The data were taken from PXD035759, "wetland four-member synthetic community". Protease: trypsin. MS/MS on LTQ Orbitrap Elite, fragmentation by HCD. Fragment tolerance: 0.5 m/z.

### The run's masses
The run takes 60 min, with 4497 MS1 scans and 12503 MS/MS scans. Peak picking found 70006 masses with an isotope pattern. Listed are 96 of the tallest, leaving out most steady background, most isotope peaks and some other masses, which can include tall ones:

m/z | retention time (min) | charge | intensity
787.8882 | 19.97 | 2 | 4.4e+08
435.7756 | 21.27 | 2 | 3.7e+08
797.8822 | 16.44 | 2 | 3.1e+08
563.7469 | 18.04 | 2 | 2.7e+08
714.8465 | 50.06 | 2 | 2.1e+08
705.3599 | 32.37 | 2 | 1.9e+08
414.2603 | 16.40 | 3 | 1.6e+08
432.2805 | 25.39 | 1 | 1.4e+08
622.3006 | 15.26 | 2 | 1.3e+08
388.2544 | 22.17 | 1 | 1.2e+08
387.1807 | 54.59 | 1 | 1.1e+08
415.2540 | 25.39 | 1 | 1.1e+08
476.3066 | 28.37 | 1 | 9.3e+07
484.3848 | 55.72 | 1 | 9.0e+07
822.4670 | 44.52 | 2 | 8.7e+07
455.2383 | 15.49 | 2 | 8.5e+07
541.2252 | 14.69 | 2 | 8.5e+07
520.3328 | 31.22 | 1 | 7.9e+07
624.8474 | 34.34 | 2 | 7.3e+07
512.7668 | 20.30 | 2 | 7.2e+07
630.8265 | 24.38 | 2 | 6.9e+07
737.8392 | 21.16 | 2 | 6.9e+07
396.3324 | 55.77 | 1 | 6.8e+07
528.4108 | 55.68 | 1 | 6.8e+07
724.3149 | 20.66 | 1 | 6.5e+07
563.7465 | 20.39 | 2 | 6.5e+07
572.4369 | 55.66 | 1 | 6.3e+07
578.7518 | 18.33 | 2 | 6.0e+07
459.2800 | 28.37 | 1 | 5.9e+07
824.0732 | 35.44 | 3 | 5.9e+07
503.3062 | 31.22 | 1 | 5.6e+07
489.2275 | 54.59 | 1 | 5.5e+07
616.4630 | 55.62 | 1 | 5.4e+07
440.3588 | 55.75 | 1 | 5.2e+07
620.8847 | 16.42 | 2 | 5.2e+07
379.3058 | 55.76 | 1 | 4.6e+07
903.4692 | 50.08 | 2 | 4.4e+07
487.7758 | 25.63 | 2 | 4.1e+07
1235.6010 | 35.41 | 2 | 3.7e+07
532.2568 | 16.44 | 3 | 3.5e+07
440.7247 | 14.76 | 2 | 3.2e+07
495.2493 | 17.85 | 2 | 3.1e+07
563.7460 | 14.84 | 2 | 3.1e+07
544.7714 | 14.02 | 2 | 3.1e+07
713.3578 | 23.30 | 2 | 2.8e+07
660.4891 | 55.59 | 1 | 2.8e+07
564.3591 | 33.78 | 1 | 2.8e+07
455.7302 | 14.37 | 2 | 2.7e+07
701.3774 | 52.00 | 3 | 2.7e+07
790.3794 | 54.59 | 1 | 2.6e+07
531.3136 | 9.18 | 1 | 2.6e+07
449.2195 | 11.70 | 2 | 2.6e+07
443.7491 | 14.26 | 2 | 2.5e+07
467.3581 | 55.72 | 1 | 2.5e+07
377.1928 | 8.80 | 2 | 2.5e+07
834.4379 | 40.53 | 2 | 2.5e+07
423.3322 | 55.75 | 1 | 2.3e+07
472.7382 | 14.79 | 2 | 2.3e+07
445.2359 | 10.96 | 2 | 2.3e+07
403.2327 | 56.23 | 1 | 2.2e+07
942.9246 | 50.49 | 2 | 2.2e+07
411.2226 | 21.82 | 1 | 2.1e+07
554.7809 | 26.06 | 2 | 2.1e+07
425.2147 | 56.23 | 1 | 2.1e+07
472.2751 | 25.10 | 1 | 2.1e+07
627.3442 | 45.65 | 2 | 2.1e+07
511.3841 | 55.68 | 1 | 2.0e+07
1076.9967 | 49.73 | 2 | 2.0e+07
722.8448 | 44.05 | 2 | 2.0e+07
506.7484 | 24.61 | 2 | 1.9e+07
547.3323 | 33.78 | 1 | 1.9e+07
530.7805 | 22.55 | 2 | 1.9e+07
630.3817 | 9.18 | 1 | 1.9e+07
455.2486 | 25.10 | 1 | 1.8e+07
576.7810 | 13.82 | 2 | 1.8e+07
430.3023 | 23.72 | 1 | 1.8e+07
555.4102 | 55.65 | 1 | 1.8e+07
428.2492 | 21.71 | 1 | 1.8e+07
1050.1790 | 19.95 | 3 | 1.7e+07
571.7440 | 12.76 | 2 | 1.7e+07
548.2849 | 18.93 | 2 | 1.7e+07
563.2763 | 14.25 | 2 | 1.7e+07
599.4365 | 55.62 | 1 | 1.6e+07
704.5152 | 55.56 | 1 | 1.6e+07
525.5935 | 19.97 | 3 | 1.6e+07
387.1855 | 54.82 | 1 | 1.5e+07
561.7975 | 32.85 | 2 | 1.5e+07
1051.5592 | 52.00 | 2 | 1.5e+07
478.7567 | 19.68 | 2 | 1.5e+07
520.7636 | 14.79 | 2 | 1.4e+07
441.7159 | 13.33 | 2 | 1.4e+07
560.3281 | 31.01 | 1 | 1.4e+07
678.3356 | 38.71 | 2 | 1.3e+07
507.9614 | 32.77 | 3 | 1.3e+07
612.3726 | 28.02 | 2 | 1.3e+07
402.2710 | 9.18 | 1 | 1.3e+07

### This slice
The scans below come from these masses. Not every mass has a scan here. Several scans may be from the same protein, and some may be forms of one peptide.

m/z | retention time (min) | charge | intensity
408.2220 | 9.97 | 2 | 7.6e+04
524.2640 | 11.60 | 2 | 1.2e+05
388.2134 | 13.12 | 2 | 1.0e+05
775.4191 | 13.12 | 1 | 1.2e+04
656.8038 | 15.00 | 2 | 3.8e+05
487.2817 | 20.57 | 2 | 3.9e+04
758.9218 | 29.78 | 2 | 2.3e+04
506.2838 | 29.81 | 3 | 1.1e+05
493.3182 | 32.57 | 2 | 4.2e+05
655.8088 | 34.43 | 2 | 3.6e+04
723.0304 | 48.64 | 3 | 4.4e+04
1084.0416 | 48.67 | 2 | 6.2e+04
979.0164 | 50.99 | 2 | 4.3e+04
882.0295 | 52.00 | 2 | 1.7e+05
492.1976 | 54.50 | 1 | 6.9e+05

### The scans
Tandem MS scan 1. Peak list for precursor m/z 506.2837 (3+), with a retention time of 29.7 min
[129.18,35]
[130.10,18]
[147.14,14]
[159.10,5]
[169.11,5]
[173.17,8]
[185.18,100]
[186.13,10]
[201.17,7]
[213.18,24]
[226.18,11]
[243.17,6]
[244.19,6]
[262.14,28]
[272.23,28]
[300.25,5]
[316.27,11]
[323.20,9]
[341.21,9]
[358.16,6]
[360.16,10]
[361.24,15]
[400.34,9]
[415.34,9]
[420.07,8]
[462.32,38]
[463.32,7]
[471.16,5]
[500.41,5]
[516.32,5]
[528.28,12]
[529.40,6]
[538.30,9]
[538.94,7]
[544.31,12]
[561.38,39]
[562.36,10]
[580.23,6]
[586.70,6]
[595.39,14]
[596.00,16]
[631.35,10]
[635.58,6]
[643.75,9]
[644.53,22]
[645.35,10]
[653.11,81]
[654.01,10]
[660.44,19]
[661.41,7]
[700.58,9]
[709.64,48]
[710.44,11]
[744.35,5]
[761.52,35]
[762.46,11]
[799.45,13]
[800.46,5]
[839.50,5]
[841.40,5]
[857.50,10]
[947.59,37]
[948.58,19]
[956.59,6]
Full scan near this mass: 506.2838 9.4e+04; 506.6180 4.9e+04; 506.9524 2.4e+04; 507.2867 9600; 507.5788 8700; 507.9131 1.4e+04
Peptide call: VIDNKWTVVTVDK
Est. probability: 99%
Other contenders: none found
From: Methionine aminopeptidase (map, B8I801)
Labelled peaks: 129.18 (y(1)-H2O), 147.14 (y(1)), 159.10 (immonium W), 185.18 (a(2)), 213.18 (b(2)), 262.14 (y(2)), 300.25 (a(3)), 361.24 (y(3)), 462.32 (y(4)), 463.32 (y(4) isotope), 500.41 (p-H2O+++), 528.28 (b(9)++), 538.30 (y(9)++), 544.31 (y(5)-NH3), 561.38 (y(5)), 562.36 (y(5) isotope), 595.39 (y(10)++), 653.11 (y(11)++), 660.44 (y(6)), 661.41 (y(6) isotope), 700.58 (y(12)-H2O++), 709.64 (y(12)++), 761.52 (y(7)), 762.46 (y(7) isotope), 839.50 (b(7)-H2O), 857.50 (b(7)), 947.59 (y(8)), 948.58 (y(8) isotope), 956.59 (b(8))

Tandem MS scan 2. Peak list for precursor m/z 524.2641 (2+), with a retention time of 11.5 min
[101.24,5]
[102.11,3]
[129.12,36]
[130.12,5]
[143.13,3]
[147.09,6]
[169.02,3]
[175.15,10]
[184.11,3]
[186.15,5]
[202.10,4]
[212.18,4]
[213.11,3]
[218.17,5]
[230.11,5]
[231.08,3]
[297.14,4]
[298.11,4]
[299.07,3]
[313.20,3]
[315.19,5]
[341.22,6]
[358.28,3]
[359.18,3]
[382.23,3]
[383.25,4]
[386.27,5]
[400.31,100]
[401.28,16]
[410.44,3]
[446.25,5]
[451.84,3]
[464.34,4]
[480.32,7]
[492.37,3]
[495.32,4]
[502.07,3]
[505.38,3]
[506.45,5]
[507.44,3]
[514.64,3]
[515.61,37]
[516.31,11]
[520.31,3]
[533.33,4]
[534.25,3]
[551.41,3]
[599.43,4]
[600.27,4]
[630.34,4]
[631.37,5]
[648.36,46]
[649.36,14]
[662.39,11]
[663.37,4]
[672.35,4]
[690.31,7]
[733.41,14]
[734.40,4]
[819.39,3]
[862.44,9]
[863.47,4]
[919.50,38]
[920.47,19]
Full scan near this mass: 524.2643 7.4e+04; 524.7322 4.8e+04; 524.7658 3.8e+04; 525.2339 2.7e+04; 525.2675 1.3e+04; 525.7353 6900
Peptide call: KGEAFDPQR
Est. probability: 99%
Other contenders: none found
From: Protein translocase subunit SecD (secD, B8I6M6)
Labelled peaks: 101.24 (a(1)), 175.15 (y(1)), 186.15 (b(2)), 297.14 (b(3)-H2O), 315.19 (b(3)), 383.25 (y(3)-NH3), 386.27 (b(4)), 400.31 (y(3)), 401.28 (y(3) isotope), 505.38 (a(5)), 515.61 (p-H2O++), 516.31 (b(5)-NH3), 533.33 (b(5)), 630.34 (b(6)-H2O), 631.37 (b(6)-NH3), 648.36 (b(6)), 649.36 (b(6) isotope), 662.39 (y(5)), 663.37 (y(5) isotope), 733.41 (y(6)), 734.40 (y(6) isotope), 862.44 (y(7)), 863.47 (y(7) isotope), 919.50 (y(8)), 920.47 (y(8) isotope)

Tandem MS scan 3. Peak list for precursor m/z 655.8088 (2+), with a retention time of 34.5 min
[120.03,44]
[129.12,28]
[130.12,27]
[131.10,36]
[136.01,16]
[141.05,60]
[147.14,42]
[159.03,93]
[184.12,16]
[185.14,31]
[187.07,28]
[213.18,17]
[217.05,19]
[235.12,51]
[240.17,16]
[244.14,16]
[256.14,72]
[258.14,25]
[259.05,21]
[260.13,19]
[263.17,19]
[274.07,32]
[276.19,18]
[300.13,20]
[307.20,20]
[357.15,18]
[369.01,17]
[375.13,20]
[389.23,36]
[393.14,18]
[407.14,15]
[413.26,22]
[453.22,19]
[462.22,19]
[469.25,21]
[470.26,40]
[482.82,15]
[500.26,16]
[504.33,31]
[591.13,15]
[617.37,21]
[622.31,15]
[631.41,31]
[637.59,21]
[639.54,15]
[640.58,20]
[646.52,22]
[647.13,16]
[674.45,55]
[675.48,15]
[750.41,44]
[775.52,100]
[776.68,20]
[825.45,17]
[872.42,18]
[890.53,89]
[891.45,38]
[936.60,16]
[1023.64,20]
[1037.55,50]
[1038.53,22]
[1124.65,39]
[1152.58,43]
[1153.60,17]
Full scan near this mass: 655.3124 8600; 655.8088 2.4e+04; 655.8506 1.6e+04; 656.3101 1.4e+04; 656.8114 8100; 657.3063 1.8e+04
Peptide call: GTDFDTGLDLEK
Est. probability: 99%
Other contenders: none found
From: Conserved carboxylase region (Ccel_1736, B8I2U4)
Labelled peaks: 120.03 (immonium F), 129.12 (y(1)-H2O), 131.10 (a(2)), 141.05 (b(2)-H2O), 147.14 (y(1)), 159.03 (b(2)), 256.14 (b(3)-H2O), 258.14 (y(2)-H2O), 274.07 (b(3)), 276.19 (y(2)), 389.23 (y(3)), 393.14 (a(4)), 504.33 (y(4)), 617.37 (y(5)), 647.13 (p-H2O++), 674.45 (y(6)), 675.48 (y(6) isotope), 775.52 (y(7)), 776.68 (y(7) isotope), 890.53 (y(8)), 891.45 (y(8) isotope), 1037.55 (y(9)), 1038.53 (y(9) isotope), 1152.58 (y(10)), 1153.60 (y(10) isotope)

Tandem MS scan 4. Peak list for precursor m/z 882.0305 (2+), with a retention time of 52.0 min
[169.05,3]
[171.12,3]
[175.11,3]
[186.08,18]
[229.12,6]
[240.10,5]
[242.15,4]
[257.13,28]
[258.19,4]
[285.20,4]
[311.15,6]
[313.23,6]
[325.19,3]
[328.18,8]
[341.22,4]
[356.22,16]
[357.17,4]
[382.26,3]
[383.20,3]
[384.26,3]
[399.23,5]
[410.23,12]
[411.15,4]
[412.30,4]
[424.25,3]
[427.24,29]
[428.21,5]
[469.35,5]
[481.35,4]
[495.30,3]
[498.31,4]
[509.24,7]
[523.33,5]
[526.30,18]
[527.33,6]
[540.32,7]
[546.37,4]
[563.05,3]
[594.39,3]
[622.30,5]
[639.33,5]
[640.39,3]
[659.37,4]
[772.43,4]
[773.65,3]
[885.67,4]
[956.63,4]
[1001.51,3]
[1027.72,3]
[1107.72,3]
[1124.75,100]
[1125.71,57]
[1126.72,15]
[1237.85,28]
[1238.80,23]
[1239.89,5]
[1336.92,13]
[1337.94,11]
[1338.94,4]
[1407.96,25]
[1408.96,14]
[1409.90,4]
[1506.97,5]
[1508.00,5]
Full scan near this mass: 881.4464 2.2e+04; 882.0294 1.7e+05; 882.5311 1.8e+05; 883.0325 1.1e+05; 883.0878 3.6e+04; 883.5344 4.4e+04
Peptide call: NAAVAVLPAALIINGISR
Est. probability: 99%
Other contenders: none found
From: UDP-N-acetylglucosamine 1-carboxyvinyltransferase (murA, B8I1P2)
Labelled peaks: 169.05 (b(2)-NH3), 175.11 (y(1)), 186.08 (b(2)), 229.12 (a(3)), 240.10 (b(3)-NH3), 257.13 (b(3)), 328.18 (a(4)), 356.22 (b(4)), 399.23 (a(5)), 410.23 (b(5)-NH3), 411.15 (b(5)-NH3 isotope), 427.24 (b(5)), 428.21 (b(5) isotope), 498.31 (a(6)), 509.24 (b(6)-NH3), 526.30 (b(6)), 527.33 (b(6) isotope), 546.37 (y(5)), 563.05 (y(11)++), 622.30 (b(7)-NH3), 639.33 (b(7)), 659.37 (y(6)), 772.43 (y(7)), 885.67 (y(8)), 956.63 (y(9)), 1027.72 (y(10)), 1107.72 (y(11)-NH3), 1124.75 (y(11)), 1125.71 (y(11) isotope), 1237.85 (y(12)), 1238.80 (y(12) isotope), 1336.92 (y(13)), 1337.94 (y(13) isotope), 1407.96 (y(14)), 1408.96 (y(14) isotope), 1506.97 (y(15)), 1508.00 (y(15) isotope)

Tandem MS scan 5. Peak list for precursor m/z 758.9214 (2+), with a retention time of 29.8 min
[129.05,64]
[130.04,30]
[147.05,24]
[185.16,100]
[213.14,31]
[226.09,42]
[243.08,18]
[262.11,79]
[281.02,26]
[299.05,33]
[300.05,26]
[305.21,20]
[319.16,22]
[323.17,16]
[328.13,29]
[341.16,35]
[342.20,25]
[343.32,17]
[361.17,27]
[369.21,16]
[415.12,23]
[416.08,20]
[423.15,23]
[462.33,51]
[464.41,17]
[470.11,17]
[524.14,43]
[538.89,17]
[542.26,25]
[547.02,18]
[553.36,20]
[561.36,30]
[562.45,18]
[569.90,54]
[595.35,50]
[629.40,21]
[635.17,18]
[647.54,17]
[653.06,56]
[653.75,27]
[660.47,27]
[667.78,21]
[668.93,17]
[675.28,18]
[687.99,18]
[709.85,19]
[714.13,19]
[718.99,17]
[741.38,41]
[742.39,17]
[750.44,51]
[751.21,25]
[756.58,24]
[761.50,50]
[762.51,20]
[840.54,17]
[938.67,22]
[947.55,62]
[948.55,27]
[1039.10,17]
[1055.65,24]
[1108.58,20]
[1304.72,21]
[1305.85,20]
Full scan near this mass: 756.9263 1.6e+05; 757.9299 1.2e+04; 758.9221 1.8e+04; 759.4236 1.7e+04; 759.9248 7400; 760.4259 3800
Same neutral mass as scan 1, in a different charge state and at about the same time. The peaks in common include scan 1's y(3), y(4), y(5), y(6), y(7), y(8), y(10)++ and y(11)++.
Peptide call: VIDNKWTVVTVDK
Est. probability: 99%
Other contenders: none found
From: Methionine aminopeptidase (map, B8I801)
Labelled peaks: 129.05 (y(1)-H2O), 147.05 (y(1)), 185.16 (a(2)), 213.14 (b(2)), 262.11 (y(2)), 328.13 (b(3)), 361.17 (y(3)), 462.33 (y(4)), 542.26 (a(5)), 553.36 (b(5)-NH3), 561.36 (y(5)), 595.35 (y(10)++), 653.06 (y(11)++), 660.47 (y(6)), 756.58 (b(6)), 761.50 (y(7)), 762.51 (y(7) isotope), 840.54 (b(7)-NH3), 947.55 (y(8)), 948.55 (y(8) isotope), 1055.65 (b(9)), 1304.72 (y(11)), 1305.85 (y(11) isotope)

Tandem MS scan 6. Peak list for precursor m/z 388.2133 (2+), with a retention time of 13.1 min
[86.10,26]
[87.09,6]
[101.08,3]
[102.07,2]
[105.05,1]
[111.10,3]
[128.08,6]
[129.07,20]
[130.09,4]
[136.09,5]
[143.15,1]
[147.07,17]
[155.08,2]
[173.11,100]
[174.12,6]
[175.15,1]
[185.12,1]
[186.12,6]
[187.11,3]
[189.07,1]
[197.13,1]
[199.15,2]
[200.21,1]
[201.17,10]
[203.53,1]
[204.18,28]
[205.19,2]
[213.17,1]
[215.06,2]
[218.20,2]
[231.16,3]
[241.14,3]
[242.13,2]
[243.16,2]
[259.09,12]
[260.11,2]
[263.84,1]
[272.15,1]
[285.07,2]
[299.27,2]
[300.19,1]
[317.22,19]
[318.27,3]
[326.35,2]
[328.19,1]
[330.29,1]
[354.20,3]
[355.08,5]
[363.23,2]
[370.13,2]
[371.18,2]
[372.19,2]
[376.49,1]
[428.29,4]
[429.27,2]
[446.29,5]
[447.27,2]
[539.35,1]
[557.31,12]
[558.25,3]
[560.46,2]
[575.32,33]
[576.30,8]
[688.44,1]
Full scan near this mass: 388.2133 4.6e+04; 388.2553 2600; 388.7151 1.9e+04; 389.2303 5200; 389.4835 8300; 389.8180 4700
Peptide call: SIEEIGK
Est. probability: 99%
Other contenders: none found
From: Protein translocase subunit SecD (secD, B8I6M6)
Labelled peaks: 86.10 (immonium L/I), 129.07 (y(1)-H2O), 147.07 (y(1)), 173.11 (a(2)), 186.12 (y(2)-H2O), 201.17 (b(2)), 204.18 (y(2)), 299.27 (y(3)-H2O), 317.22 (y(3)), 428.29 (y(4)-H2O), 446.29 (y(4)), 447.27 (y(4) isotope), 557.31 (y(5)-H2O), 575.32 (y(5)), 576.30 (y(5) isotope)

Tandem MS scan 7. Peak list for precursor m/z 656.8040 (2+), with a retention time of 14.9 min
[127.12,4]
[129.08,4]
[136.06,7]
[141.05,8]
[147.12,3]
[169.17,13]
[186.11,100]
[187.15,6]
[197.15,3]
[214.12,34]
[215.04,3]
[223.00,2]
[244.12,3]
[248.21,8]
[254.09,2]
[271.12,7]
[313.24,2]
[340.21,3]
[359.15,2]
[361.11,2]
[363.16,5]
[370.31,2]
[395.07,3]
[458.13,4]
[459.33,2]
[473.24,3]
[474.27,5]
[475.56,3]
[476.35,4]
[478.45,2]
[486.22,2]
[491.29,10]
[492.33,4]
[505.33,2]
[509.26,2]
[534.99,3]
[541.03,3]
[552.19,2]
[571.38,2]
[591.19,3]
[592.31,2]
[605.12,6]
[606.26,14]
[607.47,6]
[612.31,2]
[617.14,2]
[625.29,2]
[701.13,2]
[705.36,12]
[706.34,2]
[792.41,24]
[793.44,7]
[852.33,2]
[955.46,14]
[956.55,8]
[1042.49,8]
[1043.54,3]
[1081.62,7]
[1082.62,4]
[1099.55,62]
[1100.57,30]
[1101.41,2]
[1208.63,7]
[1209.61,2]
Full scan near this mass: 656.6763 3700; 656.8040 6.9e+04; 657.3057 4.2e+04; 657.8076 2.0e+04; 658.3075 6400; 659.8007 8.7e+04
Peptide call: NVGSYSVDQDTK
Est. probability: 99%
Other contenders: none found
From: Threonine synthase (Ccel_1450, B8I1X8)
Labelled peaks: 129.08 (y(1)-H2O), 136.06 (immonium Y), 147.12 (y(1)), 186.11 (a(2)), 197.15 (b(2)-NH3), 214.12 (b(2)), 248.21 (y(2)), 254.09 (b(3)-NH3), 271.12 (b(3)), 340.21 (b(4)-H2O), 363.16 (y(3)), 473.24 (y(4)-H2O), 474.27 (y(4)-NH3), 491.29 (y(4)), 492.33 (y(4) isotope), 606.26 (y(5)), 705.36 (y(6)), 706.34 (y(6) isotope), 792.41 (y(7)), 793.44 (y(7) isotope), 955.46 (y(8)), 956.55 (y(8) isotope), 1042.49 (y(9)), 1043.54 (y(9) isotope), 1099.55 (y(10)), 1100.57 (y(10) isotope)

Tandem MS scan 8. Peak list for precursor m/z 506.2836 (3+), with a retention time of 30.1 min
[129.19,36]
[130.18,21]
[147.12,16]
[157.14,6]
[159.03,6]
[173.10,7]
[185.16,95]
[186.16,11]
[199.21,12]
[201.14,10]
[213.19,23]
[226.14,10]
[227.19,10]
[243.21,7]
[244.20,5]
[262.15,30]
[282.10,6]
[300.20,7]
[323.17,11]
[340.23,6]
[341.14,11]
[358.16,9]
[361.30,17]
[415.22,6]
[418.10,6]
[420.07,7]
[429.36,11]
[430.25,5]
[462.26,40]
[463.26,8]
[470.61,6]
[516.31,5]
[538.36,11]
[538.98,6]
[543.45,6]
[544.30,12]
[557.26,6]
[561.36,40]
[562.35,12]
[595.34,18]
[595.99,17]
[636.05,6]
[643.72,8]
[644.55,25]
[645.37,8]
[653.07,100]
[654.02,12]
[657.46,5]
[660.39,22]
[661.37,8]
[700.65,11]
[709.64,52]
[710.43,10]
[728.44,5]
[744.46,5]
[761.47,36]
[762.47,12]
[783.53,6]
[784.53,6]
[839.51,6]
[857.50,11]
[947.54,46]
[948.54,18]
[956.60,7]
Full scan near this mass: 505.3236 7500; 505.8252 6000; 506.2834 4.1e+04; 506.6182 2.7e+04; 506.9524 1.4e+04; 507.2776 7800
Same precursor as scan 1 and at about the same time. Recurring here: that scan's y(5), y(6), y(7), y(8), y(9)++, y(10)++, y(11)++ and y(12)++.
Peptide call: VIDNKWTVVTVDK
Est. probability: 99%
Other contenders: none found
From: Methionine aminopeptidase (map, B8I801)
Labelled peaks: 129.19 (y(1)-H2O), 147.12 (y(1)), 159.03 (immonium W), 185.16 (a(2)), 213.19 (b(2)), 262.15 (y(2)), 300.20 (a(3)), 361.30 (y(3)), 429.36 (b(7)++), 462.26 (y(4)), 463.26 (y(4) isotope), 538.36 (y(9)++), 544.30 (y(5)-NH3), 561.36 (y(5)), 562.35 (y(5) isotope), 595.34 (y(10)++), 653.07 (y(11)++), 660.39 (y(6)), 661.37 (y(6) isotope), 709.64 (y(12)++), 744.46 (y(7)-NH3), 761.47 (y(7)), 762.47 (y(7) isotope), 839.51 (b(7)-H2O), 857.50 (b(7)), 947.54 (y(8)), 948.54 (y(8) isotope), 956.60 (b(8))

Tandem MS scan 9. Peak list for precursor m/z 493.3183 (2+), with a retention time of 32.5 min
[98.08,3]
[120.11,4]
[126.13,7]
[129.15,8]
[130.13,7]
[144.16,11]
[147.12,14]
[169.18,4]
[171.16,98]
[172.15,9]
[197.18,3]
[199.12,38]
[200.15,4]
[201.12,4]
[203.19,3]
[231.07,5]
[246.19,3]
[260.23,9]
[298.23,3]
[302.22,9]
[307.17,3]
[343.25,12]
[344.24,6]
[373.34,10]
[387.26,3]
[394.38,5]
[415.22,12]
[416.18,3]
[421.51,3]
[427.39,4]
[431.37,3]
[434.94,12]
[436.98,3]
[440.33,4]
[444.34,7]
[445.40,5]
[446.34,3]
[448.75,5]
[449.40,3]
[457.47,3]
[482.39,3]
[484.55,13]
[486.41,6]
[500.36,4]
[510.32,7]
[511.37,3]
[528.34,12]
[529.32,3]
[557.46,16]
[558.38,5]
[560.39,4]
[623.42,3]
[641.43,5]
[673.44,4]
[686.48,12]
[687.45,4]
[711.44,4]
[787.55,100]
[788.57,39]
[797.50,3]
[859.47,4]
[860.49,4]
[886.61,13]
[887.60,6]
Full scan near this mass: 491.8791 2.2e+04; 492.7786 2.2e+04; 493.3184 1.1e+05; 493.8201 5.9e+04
Peptide call: VVTEALLLK
Est. probability: 99%
Other contenders: none found
From: Uncharacterized protein (Ccel_2532, B8I695)
Labelled peaks: 129.15 (y(1)-H2O), 147.12 (y(1)), 171.16 (a(2)), 199.12 (b(2)), 260.23 (y(2)), 373.34 (y(3)), 434.94 (y(8)-H2O++), 482.39 (b(5)-H2O), 484.55 (p-H2O++), 486.41 (y(4)), 500.36 (b(5)), 557.46 (y(5)), 558.38 (y(5) isotope), 686.48 (y(6)), 687.45 (y(6) isotope), 787.55 (y(7)), 788.57 (y(7) isotope), 886.61 (y(8)), 887.60 (y(8) isotope)

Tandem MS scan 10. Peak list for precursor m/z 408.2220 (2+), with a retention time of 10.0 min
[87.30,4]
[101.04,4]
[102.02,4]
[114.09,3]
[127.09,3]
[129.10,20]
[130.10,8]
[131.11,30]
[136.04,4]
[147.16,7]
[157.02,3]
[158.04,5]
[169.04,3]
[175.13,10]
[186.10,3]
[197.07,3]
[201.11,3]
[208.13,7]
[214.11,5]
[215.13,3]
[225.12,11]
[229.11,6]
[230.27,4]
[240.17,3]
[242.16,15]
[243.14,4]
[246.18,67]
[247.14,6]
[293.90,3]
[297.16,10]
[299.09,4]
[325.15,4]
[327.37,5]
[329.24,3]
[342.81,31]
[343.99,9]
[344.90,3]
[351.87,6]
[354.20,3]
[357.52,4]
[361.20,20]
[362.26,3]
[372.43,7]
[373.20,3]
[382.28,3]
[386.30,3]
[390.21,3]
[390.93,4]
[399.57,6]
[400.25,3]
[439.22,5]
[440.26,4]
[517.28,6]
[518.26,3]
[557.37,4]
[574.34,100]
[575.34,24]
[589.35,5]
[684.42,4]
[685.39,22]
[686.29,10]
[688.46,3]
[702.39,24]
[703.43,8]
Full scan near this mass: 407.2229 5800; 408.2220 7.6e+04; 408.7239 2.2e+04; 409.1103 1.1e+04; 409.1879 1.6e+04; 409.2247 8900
Peptide call: IQGGVDAR
Est. probability: 99%
Other contenders: none found
From: Protein translocase subunit SecD (secD, B8I6M6)
Labelled peaks: 175.13 (y(1)), 214.11 (a(2)), 225.12 (b(2)-NH3), 229.11 (y(2)-NH3), 242.16 (b(2)), 246.18 (y(2)), 342.81 (y(7)-H2O++), 361.20 (y(3)), 362.26 (y(3) isotope), 517.28 (y(5)), 574.34 (y(6)), 575.34 (y(6) isotope), 684.42 (y(7)-H2O), 685.39 (y(7)-NH3), 686.29 (y(7)-NH3 isotope), 702.39 (y(7)), 703.43 (y(7) isotope)

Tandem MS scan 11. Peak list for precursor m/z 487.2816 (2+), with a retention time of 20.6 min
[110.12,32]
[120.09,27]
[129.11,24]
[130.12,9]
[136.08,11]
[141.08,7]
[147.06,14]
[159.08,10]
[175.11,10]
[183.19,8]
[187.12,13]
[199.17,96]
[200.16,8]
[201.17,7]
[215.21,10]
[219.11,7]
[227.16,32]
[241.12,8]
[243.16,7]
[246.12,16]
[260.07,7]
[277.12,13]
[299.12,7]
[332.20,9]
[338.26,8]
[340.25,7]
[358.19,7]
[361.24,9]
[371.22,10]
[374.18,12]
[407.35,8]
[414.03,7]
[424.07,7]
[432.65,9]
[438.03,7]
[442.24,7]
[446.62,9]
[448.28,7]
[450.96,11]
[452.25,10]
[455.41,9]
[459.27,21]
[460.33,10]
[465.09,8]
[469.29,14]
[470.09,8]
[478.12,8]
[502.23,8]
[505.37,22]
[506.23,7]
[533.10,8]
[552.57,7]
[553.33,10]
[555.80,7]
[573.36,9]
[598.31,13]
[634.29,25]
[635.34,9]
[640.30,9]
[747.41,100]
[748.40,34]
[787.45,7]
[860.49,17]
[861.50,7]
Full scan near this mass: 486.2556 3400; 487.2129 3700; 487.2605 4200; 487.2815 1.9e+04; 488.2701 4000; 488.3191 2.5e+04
Peptide call: IILEGSDVK
Est. probability: 99%
Other contenders: none found
From: Protein translocase subunit SecD (secD, B8I6M6)
Labelled peaks: 129.11 (y(1)-H2O), 147.06 (y(1)), 199.17 (a(2)), 227.16 (b(2)), 246.12 (y(2)), 340.25 (b(3)), 361.24 (y(3)), 374.18 (y(7)++), 448.28 (y(4)), 469.29 (b(4)), 505.37 (y(5)), 506.23 (y(5) isotope), 634.29 (y(6)), 635.34 (y(6) isotope), 747.41 (y(7)), 748.40 (y(7) isotope), 860.49 (y(8)), 861.50 (y(8) isotope)

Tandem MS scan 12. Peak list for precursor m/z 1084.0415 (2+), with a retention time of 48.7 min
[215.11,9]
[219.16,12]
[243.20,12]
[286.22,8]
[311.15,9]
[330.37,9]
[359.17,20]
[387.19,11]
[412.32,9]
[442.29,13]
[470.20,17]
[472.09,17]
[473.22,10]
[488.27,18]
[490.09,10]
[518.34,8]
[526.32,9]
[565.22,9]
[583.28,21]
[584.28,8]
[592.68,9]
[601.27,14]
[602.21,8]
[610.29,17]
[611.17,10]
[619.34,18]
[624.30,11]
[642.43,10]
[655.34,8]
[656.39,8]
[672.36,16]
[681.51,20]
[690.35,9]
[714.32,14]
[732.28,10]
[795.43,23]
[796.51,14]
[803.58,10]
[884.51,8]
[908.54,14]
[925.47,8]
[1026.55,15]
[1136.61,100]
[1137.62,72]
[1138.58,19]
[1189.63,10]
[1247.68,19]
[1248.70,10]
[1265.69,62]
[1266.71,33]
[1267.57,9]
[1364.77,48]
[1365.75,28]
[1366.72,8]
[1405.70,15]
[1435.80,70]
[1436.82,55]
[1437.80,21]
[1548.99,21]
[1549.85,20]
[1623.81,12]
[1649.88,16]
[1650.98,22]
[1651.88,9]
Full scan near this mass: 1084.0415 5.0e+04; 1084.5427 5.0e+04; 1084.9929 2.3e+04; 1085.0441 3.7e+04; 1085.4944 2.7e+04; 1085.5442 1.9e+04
Peptide call: LESGMTIAVEPMINAGGYSVK
Est. probability: 99%
Other contenders: none found
From: Methionine aminopeptidase (map, B8I801)
Labelled peaks: 215.11 (a(2)), 243.20 (b(2)), 330.37 (b(3)), 359.17 (a(4)), 387.19 (b(4)), 518.34 (b(5)), 601.27 (b(6)-H2O), 610.29 (y(6)), 619.34 (b(6)), 681.51 (y(7)), 714.32 (b(7)-H2O), 732.28 (b(7)), 795.43 (y(8)), 796.51 (y(8) isotope), 803.58 (b(8)), 884.51 (b(9)-H2O), 908.54 (y(9)), 1136.61 (y(11)), 1137.62 (y(11) isotope), 1247.68 (y(12)-H2O), 1265.69 (y(12)), 1266.71 (y(12) isotope), 1364.77 (y(13)), 1365.75 (y(13) isotope), 1435.80 (y(14)), 1436.82 (y(14) isotope), 1548.99 (y(15)), 1549.85 (y(15) isotope), 1649.88 (y(16))

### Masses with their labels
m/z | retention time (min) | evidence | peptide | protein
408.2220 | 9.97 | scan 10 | IQGGVDAR | secD
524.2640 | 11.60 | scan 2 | KGEAFDPQR | secD
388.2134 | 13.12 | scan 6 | SIEEIGK | secD
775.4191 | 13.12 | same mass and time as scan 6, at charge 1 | SIEEIGK | secD
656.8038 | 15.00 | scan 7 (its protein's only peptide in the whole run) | NVGSYSVDQDTK | Threonine synthase (B8I1X8) (rests on one peptide)
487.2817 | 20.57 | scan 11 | IILEGSDVK | secD
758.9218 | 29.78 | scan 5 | VIDNKWTVVTVDK | map
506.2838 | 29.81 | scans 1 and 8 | VIDNKWTVVTVDK | map
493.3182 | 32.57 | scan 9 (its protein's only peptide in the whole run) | VVTEALLLK | Uncharacterized protein (B8I695) (rests on one peptide)
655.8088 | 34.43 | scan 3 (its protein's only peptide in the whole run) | GTDFDTGLDLEK | Conserved carboxylase region (B8I2U4) (rests on one peptide)
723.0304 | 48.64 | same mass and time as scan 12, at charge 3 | LESGMTIAVEPMINAGGYSVK | map
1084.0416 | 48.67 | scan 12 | LESGMTIAVEPMINAGGYSVK | map
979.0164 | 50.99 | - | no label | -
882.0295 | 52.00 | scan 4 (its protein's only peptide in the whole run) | NAAVAVLPAALIINGISR | murA (rests on one peptide)
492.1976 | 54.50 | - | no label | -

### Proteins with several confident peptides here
- Scans 1, 5, 8 and 12: 2 peptides of Methionine aminopeptidase (map, B8I801). These scans cover residues 199-232 of its 255 residues.
- Scans 2, 6, 10 and 11: 4 peptides of Protein translocase subunit SecD (secD, B8I6M6). These scans cover residues 45-52, 106-121 and 146-154 of its 441 residues.